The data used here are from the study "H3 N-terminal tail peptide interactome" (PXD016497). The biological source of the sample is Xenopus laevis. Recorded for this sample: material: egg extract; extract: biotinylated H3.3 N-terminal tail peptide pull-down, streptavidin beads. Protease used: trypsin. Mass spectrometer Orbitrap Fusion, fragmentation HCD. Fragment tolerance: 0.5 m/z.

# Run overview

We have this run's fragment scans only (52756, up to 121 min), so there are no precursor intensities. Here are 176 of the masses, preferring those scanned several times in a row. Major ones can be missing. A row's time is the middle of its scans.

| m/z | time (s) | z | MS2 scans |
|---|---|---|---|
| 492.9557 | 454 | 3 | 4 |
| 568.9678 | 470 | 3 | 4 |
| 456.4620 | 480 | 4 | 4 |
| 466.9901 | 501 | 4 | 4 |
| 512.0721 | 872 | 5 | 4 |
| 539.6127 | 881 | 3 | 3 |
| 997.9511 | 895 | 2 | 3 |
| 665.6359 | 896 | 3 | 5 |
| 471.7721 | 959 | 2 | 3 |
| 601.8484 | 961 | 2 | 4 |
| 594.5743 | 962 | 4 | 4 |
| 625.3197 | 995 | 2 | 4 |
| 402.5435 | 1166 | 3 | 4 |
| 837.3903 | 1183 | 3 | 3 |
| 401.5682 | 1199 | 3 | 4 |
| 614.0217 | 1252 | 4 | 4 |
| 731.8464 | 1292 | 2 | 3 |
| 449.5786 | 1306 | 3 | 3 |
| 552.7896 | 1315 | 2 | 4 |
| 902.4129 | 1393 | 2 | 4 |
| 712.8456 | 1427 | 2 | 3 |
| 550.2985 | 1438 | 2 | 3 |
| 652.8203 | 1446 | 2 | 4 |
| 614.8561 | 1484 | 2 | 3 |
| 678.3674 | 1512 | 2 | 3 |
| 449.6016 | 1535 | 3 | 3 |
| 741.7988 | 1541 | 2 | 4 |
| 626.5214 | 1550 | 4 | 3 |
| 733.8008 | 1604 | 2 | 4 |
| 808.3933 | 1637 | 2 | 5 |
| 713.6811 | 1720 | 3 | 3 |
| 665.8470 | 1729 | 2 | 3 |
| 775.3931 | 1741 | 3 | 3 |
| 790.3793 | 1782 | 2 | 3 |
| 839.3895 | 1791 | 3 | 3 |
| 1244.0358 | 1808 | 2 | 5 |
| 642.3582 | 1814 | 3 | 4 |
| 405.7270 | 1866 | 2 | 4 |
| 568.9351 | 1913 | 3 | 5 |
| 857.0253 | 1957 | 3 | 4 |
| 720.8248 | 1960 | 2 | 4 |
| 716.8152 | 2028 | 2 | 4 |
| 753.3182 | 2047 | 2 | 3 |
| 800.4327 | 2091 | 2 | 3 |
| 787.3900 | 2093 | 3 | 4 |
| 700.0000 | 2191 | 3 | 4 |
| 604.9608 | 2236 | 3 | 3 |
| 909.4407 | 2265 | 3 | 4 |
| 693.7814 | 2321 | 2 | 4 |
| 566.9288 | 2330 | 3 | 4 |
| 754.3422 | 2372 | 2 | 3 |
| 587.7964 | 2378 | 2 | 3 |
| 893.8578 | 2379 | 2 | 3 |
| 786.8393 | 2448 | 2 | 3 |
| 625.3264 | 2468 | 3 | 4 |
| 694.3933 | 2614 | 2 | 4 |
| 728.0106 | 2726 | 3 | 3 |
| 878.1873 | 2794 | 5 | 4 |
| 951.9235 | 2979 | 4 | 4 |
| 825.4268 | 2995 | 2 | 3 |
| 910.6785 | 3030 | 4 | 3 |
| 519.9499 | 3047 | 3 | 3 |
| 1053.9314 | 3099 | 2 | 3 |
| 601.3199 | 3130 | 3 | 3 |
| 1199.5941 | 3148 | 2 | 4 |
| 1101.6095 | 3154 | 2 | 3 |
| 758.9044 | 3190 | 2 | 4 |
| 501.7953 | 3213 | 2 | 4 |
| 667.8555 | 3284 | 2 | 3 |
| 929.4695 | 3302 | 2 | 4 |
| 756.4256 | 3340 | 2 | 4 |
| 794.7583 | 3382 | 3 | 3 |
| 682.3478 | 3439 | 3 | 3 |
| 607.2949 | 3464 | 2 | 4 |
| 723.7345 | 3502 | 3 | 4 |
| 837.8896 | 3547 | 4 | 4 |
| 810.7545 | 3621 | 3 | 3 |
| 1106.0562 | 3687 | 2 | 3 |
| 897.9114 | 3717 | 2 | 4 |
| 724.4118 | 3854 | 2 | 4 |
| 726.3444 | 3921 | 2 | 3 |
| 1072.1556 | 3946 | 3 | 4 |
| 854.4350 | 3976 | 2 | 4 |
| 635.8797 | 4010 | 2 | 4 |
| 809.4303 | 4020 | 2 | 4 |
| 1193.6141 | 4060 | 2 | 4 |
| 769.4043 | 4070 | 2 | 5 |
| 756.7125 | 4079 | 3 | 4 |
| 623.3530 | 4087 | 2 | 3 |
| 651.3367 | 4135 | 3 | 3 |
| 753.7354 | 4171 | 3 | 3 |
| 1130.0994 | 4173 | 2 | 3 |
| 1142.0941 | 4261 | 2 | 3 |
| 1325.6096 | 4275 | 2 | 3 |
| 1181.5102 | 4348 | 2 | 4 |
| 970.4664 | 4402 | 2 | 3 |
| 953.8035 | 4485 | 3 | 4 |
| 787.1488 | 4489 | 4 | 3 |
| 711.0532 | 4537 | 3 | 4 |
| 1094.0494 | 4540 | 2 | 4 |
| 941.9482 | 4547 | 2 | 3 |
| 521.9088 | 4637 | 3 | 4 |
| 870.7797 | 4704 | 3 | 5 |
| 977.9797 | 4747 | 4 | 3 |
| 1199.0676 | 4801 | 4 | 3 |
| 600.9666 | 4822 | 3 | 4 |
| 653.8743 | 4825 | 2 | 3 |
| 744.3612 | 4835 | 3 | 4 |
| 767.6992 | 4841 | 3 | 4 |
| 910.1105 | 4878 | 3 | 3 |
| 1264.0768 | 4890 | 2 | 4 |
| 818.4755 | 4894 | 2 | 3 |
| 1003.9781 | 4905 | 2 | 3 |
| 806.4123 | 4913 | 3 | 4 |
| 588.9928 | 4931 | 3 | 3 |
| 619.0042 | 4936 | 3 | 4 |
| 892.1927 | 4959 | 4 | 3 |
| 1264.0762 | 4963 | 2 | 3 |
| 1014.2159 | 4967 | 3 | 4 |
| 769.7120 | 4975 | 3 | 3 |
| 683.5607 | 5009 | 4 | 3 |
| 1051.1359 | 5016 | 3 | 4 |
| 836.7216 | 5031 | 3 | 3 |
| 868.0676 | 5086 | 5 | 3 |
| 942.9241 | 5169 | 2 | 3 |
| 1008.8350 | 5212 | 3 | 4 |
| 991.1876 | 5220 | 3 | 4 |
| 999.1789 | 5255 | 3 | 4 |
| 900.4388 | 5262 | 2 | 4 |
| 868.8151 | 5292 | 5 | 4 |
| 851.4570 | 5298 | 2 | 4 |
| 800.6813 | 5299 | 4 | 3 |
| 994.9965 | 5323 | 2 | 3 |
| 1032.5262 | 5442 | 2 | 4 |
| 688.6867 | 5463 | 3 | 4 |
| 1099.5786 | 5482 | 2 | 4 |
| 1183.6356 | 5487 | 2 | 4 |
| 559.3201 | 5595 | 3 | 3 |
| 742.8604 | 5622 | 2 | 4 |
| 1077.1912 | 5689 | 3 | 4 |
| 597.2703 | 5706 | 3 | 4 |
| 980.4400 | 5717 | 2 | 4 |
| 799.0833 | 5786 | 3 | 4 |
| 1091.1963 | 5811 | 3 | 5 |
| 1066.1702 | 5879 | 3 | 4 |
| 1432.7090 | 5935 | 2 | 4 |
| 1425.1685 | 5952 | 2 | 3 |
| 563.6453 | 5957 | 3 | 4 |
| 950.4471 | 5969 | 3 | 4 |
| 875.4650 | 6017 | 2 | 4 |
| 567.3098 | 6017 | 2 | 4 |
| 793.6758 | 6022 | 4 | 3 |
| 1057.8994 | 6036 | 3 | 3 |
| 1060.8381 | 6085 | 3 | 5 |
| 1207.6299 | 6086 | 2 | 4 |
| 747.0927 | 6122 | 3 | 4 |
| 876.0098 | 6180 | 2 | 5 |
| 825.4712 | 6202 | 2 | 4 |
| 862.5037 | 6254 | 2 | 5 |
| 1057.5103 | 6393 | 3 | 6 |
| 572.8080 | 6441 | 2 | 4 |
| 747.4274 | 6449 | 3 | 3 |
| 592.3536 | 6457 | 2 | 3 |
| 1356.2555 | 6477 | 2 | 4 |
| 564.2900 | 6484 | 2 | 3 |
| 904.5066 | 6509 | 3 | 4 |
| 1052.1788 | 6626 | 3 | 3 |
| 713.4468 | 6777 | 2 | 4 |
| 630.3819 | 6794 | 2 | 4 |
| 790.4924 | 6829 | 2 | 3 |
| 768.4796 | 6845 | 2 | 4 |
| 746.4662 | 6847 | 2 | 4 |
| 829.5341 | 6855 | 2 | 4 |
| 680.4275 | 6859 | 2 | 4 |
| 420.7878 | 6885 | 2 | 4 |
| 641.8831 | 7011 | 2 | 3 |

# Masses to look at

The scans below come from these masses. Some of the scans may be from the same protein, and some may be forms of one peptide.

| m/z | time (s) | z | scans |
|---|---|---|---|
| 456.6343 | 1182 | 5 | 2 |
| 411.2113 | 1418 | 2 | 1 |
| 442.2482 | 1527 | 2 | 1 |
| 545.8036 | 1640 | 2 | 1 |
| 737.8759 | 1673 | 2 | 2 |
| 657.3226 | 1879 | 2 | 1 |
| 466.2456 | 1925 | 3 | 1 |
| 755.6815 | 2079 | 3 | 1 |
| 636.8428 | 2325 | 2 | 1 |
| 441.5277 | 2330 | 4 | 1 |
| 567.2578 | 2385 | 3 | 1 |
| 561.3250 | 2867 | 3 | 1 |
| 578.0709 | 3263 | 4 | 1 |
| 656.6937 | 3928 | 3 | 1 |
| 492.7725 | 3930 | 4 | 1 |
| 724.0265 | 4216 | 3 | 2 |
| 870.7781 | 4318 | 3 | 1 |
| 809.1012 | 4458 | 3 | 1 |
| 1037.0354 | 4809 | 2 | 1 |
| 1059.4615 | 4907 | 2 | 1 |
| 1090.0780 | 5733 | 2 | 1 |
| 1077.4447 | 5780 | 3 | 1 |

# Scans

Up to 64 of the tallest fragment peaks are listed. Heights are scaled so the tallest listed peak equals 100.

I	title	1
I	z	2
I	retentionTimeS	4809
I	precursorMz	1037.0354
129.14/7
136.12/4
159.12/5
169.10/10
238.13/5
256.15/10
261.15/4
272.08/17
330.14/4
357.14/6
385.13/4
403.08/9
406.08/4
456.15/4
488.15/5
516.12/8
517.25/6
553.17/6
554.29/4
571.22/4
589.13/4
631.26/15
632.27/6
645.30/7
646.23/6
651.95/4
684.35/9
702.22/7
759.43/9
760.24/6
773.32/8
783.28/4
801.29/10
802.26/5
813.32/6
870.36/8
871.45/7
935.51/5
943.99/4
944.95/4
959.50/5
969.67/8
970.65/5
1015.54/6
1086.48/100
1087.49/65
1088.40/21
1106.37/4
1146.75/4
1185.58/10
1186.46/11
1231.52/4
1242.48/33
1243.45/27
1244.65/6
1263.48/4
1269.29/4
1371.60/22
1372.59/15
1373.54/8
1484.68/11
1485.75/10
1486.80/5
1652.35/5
Assigned peaks:
imm(Y) 136.12
a2 159.12
b2-H2O 169.10
a3 256.15
y2 272.08
y4-H2O 516.12
b6-H2O 571.22
b6 589.13
y5 631.26
y5 isotope 632.27
b7-H2O 684.35
b7 702.22
y6 759.43
b8-H2O 813.32
b9-H2O or y7-H2O 870.36
y17 2+ 943.99
a10 959.50
y9 1086.48
y9 isotope 1087.49
y10 or b12 1185.58
y11 1242.48
y11 isotope 1243.45
y12 1371.60
y12 isotope 1372.59
y13 1484.68
y13 isotope 1485.75
Sequences that fit:
1. SVPASFLEGVPTEQPYVPR - 99%
Source protein: TRAF-type zinc finger domain-containing protein 1 (trafd1.L, A0A1L8I1A6)

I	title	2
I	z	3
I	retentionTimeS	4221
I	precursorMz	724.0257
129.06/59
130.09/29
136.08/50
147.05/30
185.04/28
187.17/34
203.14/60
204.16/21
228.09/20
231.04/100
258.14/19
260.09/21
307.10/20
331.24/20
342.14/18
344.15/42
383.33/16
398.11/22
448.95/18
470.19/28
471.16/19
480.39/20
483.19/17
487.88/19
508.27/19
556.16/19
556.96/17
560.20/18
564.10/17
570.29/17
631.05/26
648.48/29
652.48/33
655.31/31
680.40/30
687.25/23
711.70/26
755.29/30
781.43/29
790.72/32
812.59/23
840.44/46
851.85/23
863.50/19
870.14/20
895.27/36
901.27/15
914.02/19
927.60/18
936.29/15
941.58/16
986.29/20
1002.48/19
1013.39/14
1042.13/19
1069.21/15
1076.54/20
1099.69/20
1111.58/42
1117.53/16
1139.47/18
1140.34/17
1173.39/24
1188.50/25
Assigned peaks:
y1-H2O 129.06
imm(Y) 136.08
y1 147.05
a2 203.14
b2 231.04
y3 307.10
b3 344.15
y4 470.19
y13 3+ 480.39
y10 2+ 570.29
y12 2+ 655.31
y14 2+ 755.29
y15 2+ 790.72
y16 2+ 840.44
y8 901.27
y17 2+ 914.02
y9 1002.48
y10 1139.47
Sequences that fit:
1. TELFVAAEGIHTGQFVYCGK - 99%
Source protein: Large ribosomal subunit protein uL2 (rpl8, P41116)

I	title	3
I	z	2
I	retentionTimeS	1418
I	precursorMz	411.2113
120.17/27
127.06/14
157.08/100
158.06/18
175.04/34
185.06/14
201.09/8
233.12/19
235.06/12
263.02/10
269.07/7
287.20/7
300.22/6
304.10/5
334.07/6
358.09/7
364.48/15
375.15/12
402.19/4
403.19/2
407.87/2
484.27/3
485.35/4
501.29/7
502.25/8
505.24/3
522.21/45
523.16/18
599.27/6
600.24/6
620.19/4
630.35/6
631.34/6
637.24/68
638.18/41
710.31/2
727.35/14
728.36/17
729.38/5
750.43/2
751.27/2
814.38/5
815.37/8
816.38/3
Assigned peaks:
imm(F) 120.17
a2 or y1-H2O 157.08
y1 175.04
b2 185.06
b3 300.22
y2 304.10
y3-NH3 358.09
y3 375.15
precursor-H2O 2+ 402.19
y4-NH3 505.24
y4 522.21
y4 isotope 523.16
y5-NH3 620.19
y5 637.24
y6 750.43
Sequences that fit:
1. AIDFAER - 99%
Source protein: Large ribosomal subunit protein uL2 (rpl8, P41116)

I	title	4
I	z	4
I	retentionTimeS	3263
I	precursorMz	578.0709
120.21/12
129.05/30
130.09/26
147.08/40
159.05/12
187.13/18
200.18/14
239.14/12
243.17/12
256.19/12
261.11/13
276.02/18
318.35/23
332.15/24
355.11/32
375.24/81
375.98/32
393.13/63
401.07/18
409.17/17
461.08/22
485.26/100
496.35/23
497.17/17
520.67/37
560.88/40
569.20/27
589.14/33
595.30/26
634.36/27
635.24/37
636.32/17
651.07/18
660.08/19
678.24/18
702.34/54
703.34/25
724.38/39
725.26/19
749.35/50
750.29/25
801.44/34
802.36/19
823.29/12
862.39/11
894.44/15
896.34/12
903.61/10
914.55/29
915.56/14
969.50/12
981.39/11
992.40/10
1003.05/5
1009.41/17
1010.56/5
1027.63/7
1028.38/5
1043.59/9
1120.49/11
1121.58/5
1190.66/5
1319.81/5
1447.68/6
Assigned peaks:
y1-H2O or b2 2+ 129.05
y1 147.08
y2-NH3 187.13
b2-NH3 239.14
y3-H2O 243.17
b2 256.19
y3 261.11
b5 2+ 318.35
y4 332.15
b6 2+ or b3-H2O 375.24
b3 393.13
y5 461.08
b8 2+ 496.35
b9 2+ 560.88
y6 589.14
y11 2+ 595.30
b10 2+ 634.36
b5 635.24
b5 isotope 636.32
y12-H2O 2+ 651.07
y12 2+ or b16 3+ 660.08
y7 702.34
y7 isotope 703.34
y13 2+ 724.38
b6 749.35
b6 isotope 750.29
y8 801.44
y8 isotope 802.36
b7 862.39
y9 914.55
y9 isotope 915.56
y18 2+ 1027.63
b9 1120.49
b9 isotope 1121.58
y13 1447.68
Sequences that fit:
1. VRHIENLEEFQLVLKEAGGK - 99%
Source protein: MGC80314 protein (XB5909790.S, Q6GQ64)

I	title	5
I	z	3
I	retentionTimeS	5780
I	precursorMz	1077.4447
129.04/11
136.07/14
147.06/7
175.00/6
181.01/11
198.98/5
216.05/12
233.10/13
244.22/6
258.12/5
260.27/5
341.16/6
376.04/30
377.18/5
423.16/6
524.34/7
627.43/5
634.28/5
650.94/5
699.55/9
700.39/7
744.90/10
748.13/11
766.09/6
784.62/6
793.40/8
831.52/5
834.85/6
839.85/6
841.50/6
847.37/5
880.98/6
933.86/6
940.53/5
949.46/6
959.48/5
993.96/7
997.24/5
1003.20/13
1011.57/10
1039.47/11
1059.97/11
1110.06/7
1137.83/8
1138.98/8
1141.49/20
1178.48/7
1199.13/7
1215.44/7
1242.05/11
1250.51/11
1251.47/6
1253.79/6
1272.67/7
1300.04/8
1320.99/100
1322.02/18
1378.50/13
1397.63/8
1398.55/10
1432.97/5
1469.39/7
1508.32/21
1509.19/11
Assigned peaks:
imm(Y) 136.07
y1 175.00
b2-NH3 198.98
b2 216.05
b8 949.46
y17 2+ 1059.97
y18 2+ 1141.49
y21 2+ 1320.99
y22 2+ 1378.50
y24 2+ 1508.32
Sequences that fit:
1. SQPYDPNFYDETYDYGGFTMMFDDRR - 90%
Source protein: a variant or close relative of Heterogeneous nuclear ribonucleoprotein K (hnrnpk.S, Q7ZXK8)

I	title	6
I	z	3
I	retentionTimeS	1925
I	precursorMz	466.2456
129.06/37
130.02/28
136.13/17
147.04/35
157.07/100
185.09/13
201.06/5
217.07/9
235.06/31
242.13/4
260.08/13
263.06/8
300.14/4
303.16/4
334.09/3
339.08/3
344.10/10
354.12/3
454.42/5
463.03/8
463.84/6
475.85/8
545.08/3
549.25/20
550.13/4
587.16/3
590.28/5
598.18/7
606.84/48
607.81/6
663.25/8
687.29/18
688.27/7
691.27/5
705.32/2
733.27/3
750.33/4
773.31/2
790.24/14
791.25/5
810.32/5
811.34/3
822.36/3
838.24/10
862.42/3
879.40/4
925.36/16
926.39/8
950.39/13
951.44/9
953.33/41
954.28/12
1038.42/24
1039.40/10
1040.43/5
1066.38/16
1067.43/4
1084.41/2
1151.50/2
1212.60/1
Against scan 3, the neutral mass is about 575.31 Da heavier. Shared peaks include scan 3's b2 and b3. Moved by the same mass: scan 3's y1 to 750.33 (y6 here), y2 to 879.40 (y7 here), y3 to 950.39 (y8 here), y5 to 1212.60 (y10 here).
Assigned peaks:
y1-H2O 129.06
imm(Y) 136.13
y1 147.04
a2 157.07
b2 185.09
y2-H2O 242.13
y2 260.08
b3 300.14
y4-NH3 463.03
y8 2+ 475.85
y9 2+ 549.25
y10 2+ 606.84
y11 2+ 663.25
y6 750.33
y7-NH3 862.42
y7 879.40
y8 950.39
y8 isotope 951.44
y10 1212.60
Sequences that fit:
1. AIDFAERNGYIK - 99%
Source protein: Large ribosomal subunit protein uL2 (rpl8, P41116)

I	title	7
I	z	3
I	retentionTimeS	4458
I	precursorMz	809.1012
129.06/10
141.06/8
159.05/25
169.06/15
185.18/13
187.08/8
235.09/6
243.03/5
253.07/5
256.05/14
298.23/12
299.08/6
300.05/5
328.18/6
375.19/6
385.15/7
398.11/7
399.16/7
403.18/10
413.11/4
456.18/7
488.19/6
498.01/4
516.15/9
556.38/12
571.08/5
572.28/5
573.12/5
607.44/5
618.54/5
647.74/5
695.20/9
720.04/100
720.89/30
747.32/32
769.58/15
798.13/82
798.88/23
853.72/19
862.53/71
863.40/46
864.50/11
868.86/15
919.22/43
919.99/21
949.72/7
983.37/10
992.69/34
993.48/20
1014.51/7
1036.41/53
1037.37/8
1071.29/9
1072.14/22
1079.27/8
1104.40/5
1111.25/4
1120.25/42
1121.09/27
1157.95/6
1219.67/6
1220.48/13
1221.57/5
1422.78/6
Assigned peaks:
a2 159.05
b2-H2O 169.06
b2 187.08
a3 256.05
y9 2+ 556.38
y12 2+ 720.04
y20 3+ 747.32
y13 2+ 769.58
y14 2+ 798.13
y15-H2O 2+ 853.72
y15 2+ 862.53
y16 2+ 919.22
y8 or y17-H2O 2+ 983.37
y17 2+ 992.69
y18 2+ 1036.41
y20-H2O 2+ 1111.25
y20 2+ 1120.25
Sequences that fit:
1. SVPASFLEGVPTEQPYVPRVPR - 99%
Source protein: TRAF-type zinc finger domain-containing protein 1 (trafd1.L, A0A1L8I1A6)

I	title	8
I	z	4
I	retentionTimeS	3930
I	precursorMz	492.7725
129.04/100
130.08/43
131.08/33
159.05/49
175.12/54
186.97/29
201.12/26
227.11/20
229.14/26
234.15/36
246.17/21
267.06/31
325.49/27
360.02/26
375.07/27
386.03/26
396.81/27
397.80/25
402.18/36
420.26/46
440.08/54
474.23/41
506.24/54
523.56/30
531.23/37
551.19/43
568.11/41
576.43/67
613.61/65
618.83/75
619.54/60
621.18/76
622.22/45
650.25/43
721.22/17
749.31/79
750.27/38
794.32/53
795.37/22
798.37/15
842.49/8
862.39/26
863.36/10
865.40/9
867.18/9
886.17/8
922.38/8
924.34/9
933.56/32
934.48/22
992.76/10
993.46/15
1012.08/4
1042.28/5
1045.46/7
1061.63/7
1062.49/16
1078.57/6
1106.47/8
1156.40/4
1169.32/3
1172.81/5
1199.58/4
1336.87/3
Assigned peaks:
y1 175.12
y2-NH3 229.14
y2 246.17
y6 2+ 375.07
y4 506.24
y9 2+ 531.23
y15 3+ 576.43
y5 621.18
y6 749.31
y6 isotope 750.27
y7 862.39
y7 isotope 863.36
y8 933.56
y8 isotope 934.48
y9 1061.63
b10 1106.47
Sequences that fit:
1. IQARPDPEQALKDFLAR - 99%
Source protein: Dehydrogenase/reductase SDR family member 6 (bdh2, Q3KPT7)

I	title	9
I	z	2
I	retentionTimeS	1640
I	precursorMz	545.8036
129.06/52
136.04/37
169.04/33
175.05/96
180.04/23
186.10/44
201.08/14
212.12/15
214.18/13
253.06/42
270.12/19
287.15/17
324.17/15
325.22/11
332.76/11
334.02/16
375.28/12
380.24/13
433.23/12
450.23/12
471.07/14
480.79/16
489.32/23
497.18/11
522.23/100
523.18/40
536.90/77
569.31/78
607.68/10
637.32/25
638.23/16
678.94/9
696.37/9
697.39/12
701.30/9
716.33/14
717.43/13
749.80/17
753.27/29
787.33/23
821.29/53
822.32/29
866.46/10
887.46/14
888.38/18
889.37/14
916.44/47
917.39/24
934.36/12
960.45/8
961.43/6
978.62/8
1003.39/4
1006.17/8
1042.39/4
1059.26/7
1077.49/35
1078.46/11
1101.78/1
Compared with scan 3, this peptide measures about 269.18 Da heavier. The peaks in common include that scan's y1, y3, y4 and y5. Moved by the same mass: scan 3's b3 to 569.31 (b5 here).
Assigned peaks:
y1 175.05
b2-NH3 253.06
b2 270.12
y2-NH3 287.15
b3-NH3 324.17
y3 375.28
y8 2+ 489.32
y4 522.23
y4 isotope 523.18
precursor-H2O 2+ 536.90
b5 569.31
y5 637.32
b6 716.33
b7 787.33
y7 821.29
y7 isotope 822.32
b8 916.44
b8 isotope 917.39
y8-NH3 960.45
Sequences that fit:
1. LRAIDFAER - 99%
Source protein: Large ribosomal subunit protein uL2 (rpl8, P41116)

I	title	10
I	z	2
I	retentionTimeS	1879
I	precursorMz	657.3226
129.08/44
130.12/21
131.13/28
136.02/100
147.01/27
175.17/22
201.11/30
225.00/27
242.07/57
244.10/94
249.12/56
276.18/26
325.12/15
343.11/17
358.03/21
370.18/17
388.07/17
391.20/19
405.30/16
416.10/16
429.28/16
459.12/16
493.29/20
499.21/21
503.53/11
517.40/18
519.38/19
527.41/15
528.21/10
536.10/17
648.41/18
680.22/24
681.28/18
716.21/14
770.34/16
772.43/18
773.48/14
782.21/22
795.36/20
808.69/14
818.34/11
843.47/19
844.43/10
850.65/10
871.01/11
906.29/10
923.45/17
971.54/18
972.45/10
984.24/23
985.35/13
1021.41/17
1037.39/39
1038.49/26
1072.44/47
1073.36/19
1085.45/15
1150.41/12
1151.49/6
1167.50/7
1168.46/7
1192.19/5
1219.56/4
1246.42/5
Assigned peaks:
y1-H2O 129.08
y1 147.01
y2-H2O 242.07
a2 249.12
y3-H2O 370.18
y3 388.07
b3 391.20
y4-H2O 499.21
y4 517.40
y8 2+ or b4 519.38
precursor-H2O 2+ 648.41
y5 680.22
y6 795.36
y7-NH3 906.29
y7 923.45
y8 1037.39
y8 isotope 1038.49
y9 or b9-NH3 1150.41
b9 1167.50
Sequences that fit:
1. YLNQDYEQLK - 99%
Source protein: Calpain 8 gene 3 L homeolog (capn8.3.L, Q8AVE8)

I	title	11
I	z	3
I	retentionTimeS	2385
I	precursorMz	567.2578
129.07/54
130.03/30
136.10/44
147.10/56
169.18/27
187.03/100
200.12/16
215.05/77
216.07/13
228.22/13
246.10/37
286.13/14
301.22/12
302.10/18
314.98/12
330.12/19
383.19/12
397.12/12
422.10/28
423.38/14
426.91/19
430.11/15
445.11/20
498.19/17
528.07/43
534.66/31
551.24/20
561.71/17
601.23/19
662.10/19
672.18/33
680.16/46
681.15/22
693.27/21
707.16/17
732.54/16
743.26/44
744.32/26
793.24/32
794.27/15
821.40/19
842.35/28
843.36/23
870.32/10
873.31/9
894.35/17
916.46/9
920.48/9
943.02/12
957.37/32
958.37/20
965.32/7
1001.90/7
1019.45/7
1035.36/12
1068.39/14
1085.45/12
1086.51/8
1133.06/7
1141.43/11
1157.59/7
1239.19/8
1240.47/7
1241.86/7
Assigned peaks:
y1-H2O 129.07
y1 147.10
a2 187.03
b2 215.05
y2 246.10
a3 286.13
y5 2+ 301.22
y8 2+ 422.10
b8 2+ 430.11
y5 601.23
y6 672.18
y7 or b7 743.26
y8 842.35
y9 or b9 957.37
y10-NH3 1068.39
y10 1085.45
y10 isotope 1086.51
Sequences that fit:
1. VDVDDAQDVAAHCDVK - 99%
Source protein: MGC80314 protein (XB5909790.S, Q6GQ64)

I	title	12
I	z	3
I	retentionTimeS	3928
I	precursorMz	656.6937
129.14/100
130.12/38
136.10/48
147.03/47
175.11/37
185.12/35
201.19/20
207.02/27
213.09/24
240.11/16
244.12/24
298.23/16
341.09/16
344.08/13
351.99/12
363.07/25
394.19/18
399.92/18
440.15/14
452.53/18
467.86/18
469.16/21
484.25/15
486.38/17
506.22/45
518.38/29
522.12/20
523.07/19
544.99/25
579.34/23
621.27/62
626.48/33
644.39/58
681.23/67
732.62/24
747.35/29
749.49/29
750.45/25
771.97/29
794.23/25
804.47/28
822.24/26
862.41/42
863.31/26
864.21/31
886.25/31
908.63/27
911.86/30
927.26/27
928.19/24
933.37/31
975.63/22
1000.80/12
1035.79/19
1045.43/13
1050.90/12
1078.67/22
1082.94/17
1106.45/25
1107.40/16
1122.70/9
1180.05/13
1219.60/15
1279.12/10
The same neutral mass as scan 8, in a different charge state and at about the same time. Shared peaks include scan 8's b10, y1, y4, y5, y6, y7 and y8.
Assigned peaks:
y1 175.11
b6 2+ or y3-H2O 341.09
b4 469.16
y4 506.22
b9 2+ 518.38
y5 621.27
y11 2+ 644.39
b6 681.23
y6 749.49
y7 862.41
y7 isotope 863.31
y15 2+ 864.21
y8 933.37
b10 1106.45
b10 isotope 1107.40
b11 1219.60
Sequences that fit:
1. IQARPDPEQALKDFLAR - 99%
Source protein: Dehydrogenase/reductase SDR family member 6 (bdh2, Q3KPT7)

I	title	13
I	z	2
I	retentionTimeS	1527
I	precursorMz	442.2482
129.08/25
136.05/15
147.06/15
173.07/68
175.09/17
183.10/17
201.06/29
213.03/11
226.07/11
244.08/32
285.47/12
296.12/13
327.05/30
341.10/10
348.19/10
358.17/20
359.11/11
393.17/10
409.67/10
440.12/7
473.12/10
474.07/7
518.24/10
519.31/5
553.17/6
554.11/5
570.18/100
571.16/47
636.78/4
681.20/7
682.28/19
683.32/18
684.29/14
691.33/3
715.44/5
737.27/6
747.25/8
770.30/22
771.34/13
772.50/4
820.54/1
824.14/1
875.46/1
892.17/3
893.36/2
Assigned peaks:
y1-H2O 129.08
y1 147.06
a2 173.07
b2-H2O 183.10
b2 201.06
y2-H2O 226.07
y2 244.08
b3-H2O 296.12
y3-NH3 341.10
y3 358.17
b4-H2O 393.17
y4 473.12
y5-NH3 553.17
y5 570.18
y5 isotope 571.16
y6 683.32
b7 737.27
y7 770.30
y7 isotope 771.34
Sequences that fit:
1. LSLPDNPK - 99%
Source protein: Nuclear factor 7, ovary (Q91431)

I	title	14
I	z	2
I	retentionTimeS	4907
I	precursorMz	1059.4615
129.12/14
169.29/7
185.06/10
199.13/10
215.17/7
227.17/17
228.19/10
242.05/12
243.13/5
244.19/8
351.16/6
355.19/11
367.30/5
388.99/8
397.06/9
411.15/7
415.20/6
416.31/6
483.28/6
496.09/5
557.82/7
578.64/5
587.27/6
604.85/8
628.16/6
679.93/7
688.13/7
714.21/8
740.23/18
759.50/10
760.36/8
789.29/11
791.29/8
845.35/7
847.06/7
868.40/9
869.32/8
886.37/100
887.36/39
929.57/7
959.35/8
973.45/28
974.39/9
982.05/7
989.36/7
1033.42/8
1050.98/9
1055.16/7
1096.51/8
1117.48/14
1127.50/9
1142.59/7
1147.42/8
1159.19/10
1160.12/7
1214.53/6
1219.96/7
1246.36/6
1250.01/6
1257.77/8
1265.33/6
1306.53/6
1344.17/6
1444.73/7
Assigned peaks:
y1-H2O 129.12
a2 199.13
b2 227.17
y2-H2O 242.05
b3 355.19
y3 388.99
y5-H2O 587.27
b7-NH3 740.23
y7 789.29
y8-H2O 868.40
y8 886.37
y8 isotope 887.36
b9 959.35
y9 973.45
y9 isotope 974.39
b10-H2O 1127.50
y10-NH3 1142.59
b11-H2O 1214.53
Sequences that fit:
1. [Acetyl]-ALQGDDDDSWSPPSESELK - 99%
Source protein: MGC82778 protein (znrd2.L, Q6GNI8)

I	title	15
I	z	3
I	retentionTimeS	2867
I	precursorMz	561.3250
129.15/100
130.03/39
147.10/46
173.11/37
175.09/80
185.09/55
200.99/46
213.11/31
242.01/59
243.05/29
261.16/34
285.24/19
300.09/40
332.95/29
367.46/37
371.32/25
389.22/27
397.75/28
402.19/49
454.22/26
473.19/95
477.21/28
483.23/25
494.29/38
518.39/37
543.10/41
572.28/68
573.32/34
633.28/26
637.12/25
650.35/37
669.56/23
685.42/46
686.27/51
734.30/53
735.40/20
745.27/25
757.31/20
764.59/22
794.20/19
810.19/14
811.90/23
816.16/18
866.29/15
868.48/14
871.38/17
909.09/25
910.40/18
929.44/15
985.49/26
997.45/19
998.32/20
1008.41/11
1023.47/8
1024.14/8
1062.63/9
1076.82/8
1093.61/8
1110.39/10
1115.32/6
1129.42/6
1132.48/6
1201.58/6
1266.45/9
Assigned peaks:
y1 175.09
b2 or b4 2+ 242.01
b5 2+ 300.09
y3 402.19
y4 473.19
b4 483.23
y10 2+ 543.10
y5 572.28
y5 isotope 573.32
y6 685.42
b8 868.48
y8 871.38
y9 985.49
b9 997.45
Sequences that fit:
1. LQLKDVNGELVAVQR - 99%
Source protein: DNA repair protein RAD50.L (rad50.L, A0A1L8GXM0)

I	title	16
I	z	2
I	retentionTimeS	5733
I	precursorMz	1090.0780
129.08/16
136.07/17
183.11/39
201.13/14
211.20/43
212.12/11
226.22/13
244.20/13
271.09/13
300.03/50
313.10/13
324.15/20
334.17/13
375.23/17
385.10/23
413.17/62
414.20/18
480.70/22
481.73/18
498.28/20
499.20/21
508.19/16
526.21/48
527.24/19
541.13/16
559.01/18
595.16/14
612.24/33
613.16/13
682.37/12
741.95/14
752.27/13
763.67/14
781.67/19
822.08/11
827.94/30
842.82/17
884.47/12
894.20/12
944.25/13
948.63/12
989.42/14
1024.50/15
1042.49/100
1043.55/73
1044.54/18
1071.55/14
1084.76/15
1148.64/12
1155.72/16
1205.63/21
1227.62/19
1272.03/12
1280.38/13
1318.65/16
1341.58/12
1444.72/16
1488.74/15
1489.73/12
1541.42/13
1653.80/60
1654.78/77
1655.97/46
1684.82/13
Assigned peaks:
y1-H2O 129.08
b3 300.03
y3 375.23
a4 385.10
b4 413.17
b4 isotope 414.20
a5 498.28
b5-H2O 508.19
b5 526.21
y17 2+ 884.47
b10 or y10-H2O 1024.50
y10 1042.49
y10 isotope 1043.55
y11 1155.72
y13 1341.58
y16 1653.80
Sequences that fit:
1. SDPILPNTDAIPLAESAVLDK - 90%
Source protein: MGC82778 protein (znrd2.L, Q6GNI8)

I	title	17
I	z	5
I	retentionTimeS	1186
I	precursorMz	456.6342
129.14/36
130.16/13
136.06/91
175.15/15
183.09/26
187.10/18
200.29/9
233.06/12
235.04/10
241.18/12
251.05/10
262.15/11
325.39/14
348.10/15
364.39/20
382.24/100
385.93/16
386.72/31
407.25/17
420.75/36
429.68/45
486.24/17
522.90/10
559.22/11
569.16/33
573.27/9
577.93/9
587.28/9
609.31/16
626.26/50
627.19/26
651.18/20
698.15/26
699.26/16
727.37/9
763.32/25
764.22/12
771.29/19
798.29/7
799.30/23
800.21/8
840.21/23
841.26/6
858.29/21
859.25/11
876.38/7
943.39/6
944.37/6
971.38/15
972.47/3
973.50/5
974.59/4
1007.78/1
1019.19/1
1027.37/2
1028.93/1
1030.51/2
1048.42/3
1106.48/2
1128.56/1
Assigned peaks:
imm(Y) 136.06
y1 175.15
y3 2+ 200.29
y2 262.15
y7 2+ 382.24
b7 2+ 429.68
b8 2+ 486.24
y10 2+ 522.90
y5 569.16
y11 2+ 573.27
b10-H2O 2+ or y6-NH3 609.31
y6 626.26
y6 isotope 627.19
y7 763.32
y7 isotope 764.22
b6 771.29
b7-H2O 840.21
b7 858.29
b7 isotope 859.25
y8 876.38
a8 943.39
b8 971.38
b8 isotope 972.47
y9 973.50
y9 isotope 974.59
Sequences that fit:
1. HRNTFDSIYTAPLHGGLHSR - 99%
Source protein: TRAF-type zinc finger domain-containing protein 1 (trafd1.L, A0A1L8I1A6)

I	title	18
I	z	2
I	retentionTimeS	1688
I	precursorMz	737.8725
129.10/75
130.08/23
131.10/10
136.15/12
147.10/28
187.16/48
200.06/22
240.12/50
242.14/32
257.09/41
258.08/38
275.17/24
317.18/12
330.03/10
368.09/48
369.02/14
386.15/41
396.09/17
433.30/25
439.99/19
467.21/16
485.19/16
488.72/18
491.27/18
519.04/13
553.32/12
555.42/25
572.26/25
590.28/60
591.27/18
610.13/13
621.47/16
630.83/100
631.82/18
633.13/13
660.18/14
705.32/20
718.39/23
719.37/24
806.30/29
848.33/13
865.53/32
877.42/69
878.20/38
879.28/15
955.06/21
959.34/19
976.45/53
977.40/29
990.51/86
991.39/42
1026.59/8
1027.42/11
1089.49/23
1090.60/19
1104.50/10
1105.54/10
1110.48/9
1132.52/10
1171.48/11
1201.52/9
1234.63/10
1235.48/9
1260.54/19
Assigned peaks:
y1-H2O 129.10
y1 147.10
b2 187.16
b3-H2O 240.12
b4-H2O 368.09
b4-H2O isotope 369.02
b4 386.15
b5-H2O 467.21
b5 485.19
y4 491.27
y5-H2O 572.26
y5 590.28
y5 isotope 591.27
y6 705.32
y7 806.30
y8 877.42
y9 990.51
y9 isotope 991.39
y10 1089.49
y10 isotope 1090.60
Sequences that fit:
1. EGAQVIATDVNETK - 99%
Source protein: a variant or close relative of Dehydrogenase/reductase SDR family member 6 (bdh2, Q3KPT7)

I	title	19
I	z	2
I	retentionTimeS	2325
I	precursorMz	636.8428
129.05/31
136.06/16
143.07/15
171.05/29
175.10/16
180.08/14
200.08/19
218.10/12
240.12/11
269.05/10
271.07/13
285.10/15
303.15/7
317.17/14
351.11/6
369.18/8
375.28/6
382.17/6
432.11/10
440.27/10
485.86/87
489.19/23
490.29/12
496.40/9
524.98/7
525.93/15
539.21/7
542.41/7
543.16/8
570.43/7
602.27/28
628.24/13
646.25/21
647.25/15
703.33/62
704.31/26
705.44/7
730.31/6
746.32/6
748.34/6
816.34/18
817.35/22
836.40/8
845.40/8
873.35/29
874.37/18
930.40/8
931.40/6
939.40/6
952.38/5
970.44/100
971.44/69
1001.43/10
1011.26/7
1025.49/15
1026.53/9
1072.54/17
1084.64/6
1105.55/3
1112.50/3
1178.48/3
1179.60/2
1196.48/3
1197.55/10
Assigned peaks:
y1-H2O 129.05
b2-H2O 171.05
y2-H2O 200.08
y2 218.10
b3-H2O 285.10
b3 303.15
y3 317.17
b4-H2O 382.17
y4 432.11
y10 2+ 485.86
y5 489.19
y6 602.27
y7 703.33
y7 isotope 704.31
y8 816.34
y9 873.35
y9 isotope 874.37
b10-NH3 939.40
y10-H2O 952.38
y10 970.44
y10 isotope 971.44
y11 1084.64
Sequences that fit:
1. STNPGITIGDVAK - 99%
Source protein: High mobility group protein B3 (hmgb3.L, Q7ZY24)

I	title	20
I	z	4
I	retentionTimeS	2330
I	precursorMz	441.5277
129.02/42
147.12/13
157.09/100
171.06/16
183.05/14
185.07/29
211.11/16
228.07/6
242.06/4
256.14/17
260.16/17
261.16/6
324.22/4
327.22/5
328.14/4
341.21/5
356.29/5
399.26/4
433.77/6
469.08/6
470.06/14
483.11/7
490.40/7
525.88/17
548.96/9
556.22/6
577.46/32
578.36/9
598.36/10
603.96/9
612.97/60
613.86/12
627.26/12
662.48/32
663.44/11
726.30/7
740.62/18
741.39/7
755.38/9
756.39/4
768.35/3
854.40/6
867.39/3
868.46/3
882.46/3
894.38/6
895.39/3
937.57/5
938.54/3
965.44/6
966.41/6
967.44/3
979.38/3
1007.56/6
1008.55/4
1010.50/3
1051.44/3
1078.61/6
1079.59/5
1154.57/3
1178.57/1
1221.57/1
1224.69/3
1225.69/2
Assigned peaks:
y1-H2O 129.02
y1 147.12
a2 157.09
b4 2+ 171.06
b2 185.07
a3 256.14
y2 260.16
b4 341.21
y3-NH3 356.29
b12 2+ 525.88
y10 2+ 548.96
y11 2+ 577.46
y5 598.36
y12-H2O 2+ 603.96
y12 2+ 612.97
y13 2+ 662.48
y15 2+ 740.62
b11 937.57
b11 isotope 938.54
y10-H2O 1078.61
y12 1224.69
y12 isotope 1225.69
Sequences that fit:
1. AIVGVVAGGGRIDKPILK - 99%
Source protein: Large ribosomal subunit protein uL2 (rpl8, P41116)

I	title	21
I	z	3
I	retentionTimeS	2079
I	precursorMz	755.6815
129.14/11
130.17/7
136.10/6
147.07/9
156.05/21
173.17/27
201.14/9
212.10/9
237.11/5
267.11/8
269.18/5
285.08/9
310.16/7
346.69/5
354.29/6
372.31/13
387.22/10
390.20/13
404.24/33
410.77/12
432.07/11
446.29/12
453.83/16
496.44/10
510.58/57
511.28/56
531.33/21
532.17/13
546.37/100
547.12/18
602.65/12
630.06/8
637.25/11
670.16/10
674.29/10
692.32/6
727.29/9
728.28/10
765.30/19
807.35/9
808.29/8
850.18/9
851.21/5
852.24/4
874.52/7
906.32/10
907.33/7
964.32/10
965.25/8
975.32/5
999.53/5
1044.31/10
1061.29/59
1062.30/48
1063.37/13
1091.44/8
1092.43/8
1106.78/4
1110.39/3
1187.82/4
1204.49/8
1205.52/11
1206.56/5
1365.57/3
Assigned peaks:
imm(Y) 136.10
y1 156.05
a2 173.17
b2 201.14
y2-H2O 267.11
y2 285.08
y3-H2O 354.29
y3 372.31
b7 2+ 404.24
b8 2+ 453.83
b9 2+ 510.58
y9 2+ 531.33
b10 2+ 546.37
b11 2+ 602.65
y5 630.06
b6 670.16
b7 807.35
y7 850.18
y7 isotope 851.21
b8 906.32
b8 isotope 907.33
y8 964.32
y9-NH3 1044.31
y9 1061.29
y9 isotope 1062.30
b10 1091.44
b11 1204.49
Sequences that fit:
1. SLFHNAHVNALPNGYEESEH - 99%
Source protein: Cytochrome c oxidase subunit (cox6a1.L, Q4FZP3)

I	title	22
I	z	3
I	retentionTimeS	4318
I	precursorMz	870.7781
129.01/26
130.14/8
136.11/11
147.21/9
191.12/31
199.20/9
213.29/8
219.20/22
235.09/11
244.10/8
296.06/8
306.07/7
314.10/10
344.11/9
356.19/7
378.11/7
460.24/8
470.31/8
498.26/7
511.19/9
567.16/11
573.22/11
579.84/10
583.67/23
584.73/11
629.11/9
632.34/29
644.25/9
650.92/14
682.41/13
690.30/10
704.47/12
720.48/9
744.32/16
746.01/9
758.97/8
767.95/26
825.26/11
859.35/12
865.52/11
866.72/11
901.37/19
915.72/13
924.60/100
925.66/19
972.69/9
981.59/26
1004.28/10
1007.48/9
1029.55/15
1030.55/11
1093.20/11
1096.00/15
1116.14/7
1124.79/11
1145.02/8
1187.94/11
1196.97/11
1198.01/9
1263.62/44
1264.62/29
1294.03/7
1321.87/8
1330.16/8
Assigned peaks:
y1-H2O 129.01
y1 147.21
a2 191.12
b2 219.20
b3 306.07
y3-NH3 356.19
y4 460.24
b12 2+ 567.16
y5 573.22
y14-H2O 2+ 758.97
y14 2+ 767.95
y15 2+ 825.26
y8 901.37
y17 2+ 924.60
y18 2+ 981.59
y9 1029.55
y9 isotope 1030.55
y20 2+ 1096.00
y21 2+ 1124.79
y23 2+ 1196.97
y11 1263.62
y11 isotope 1264.62
Sequences that fit:
1. AFSGGNDNPTN[Deamidated]GLTPHQSQILSLIK - 95%
Source protein: Replication protein A 32 kDa subunit-A (rpa2-a, Q6IP18)

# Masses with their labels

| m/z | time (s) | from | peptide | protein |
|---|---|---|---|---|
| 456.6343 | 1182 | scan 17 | HRNTFDSIYTAPLHGGLHSR | trafd1.L |
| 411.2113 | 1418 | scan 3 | AIDFAER | rpl8 |
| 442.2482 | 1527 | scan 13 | LSLPDNPK | Nuclear factor 7, ovary (Q91431) |
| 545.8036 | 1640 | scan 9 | LRAIDFAER | rpl8 |
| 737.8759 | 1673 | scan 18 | EGAQVIATDVNETK | a variant or close relative of bdh2 |
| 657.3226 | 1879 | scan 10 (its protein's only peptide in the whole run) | YLNQDYEQLK | capn8.3.L (rests on one peptide) |
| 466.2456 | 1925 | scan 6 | AIDFAERNGYIK | rpl8 |
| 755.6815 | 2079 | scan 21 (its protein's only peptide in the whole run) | SLFHNAHVNALPNGYEESEH | cox6a1.L (rests on one peptide) |
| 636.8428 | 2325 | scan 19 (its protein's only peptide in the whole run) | STNPGITIGDVAK | hmgb3.L (rests on one peptide) |
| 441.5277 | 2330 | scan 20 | AIVGVVAGGGRIDKPILK | rpl8 |
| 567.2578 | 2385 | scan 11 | VDVDDAQDVAAHCDVK | MGC80314 protein (Q6GQ64) |
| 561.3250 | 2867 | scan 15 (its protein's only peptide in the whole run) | LQLKDVNGELVAVQR | rad50.L (rests on one peptide) |
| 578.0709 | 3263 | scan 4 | VRHIENLEEFQLVLKEAGGK | MGC80314 protein (Q6GQ64) |
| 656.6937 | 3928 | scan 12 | IQARPDPEQALKDFLAR | bdh2 |
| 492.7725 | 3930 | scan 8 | IQARPDPEQALKDFLAR | bdh2 |
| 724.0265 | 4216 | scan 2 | TELFVAAEGIHTGQFVYCGK | rpl8 |
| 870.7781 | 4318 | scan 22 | AFSGGNDNPTN[Deamidated]GLTPHQSQILSLIK | rpa2-a |
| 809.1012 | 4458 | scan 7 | SVPASFLEGVPTEQPYVPRVPR | trafd1.L |
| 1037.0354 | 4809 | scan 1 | SVPASFLEGVPTEQPYVPR | trafd1.L |
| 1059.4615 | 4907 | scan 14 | [Acetyl]-ALQGDDDDSWSPPSESELK | znrd2.L |
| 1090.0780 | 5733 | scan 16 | SDPILPNTDAIPLAESAVLDK | znrd2.L |
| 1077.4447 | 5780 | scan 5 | SQPYDPNFYDETYDYGGFTMMFDDRR | a variant or close relative of hnrnpk.S |

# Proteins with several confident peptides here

- Scans 1, 7 and 17: 3 peptides of TRAF-type zinc finger domain-containing protein 1 (trafd1.L, A0A1L8I1A6). These scans cover residues 511-532 and 555-574 of its 606 residues.
- Scans 2, 3, 6, 9 and 20: 5 peptides of Large ribosomal subunit protein uL2 (rpl8, P41116). These scans cover residues 29-42, 73-92 and 164-181 of its 257 residues.
- Scans 4 and 11: 2 peptides of MGC80314 protein (XB5909790.S, Q6GQ64). These scans cover residues 2-21 and 57-72 of its 105 residues.
- Scans 8, 12 and 18: 2 peptides of Dehydrogenase/reductase SDR family member 6 (bdh2, Q3KPT7) or of its close relatives.
- Scans 14 and 16: 2 peptides of MGC82778 protein (znrd2.L, Q6GNI8). These scans cover residues 2-20 and 130-150 of its 189 residues.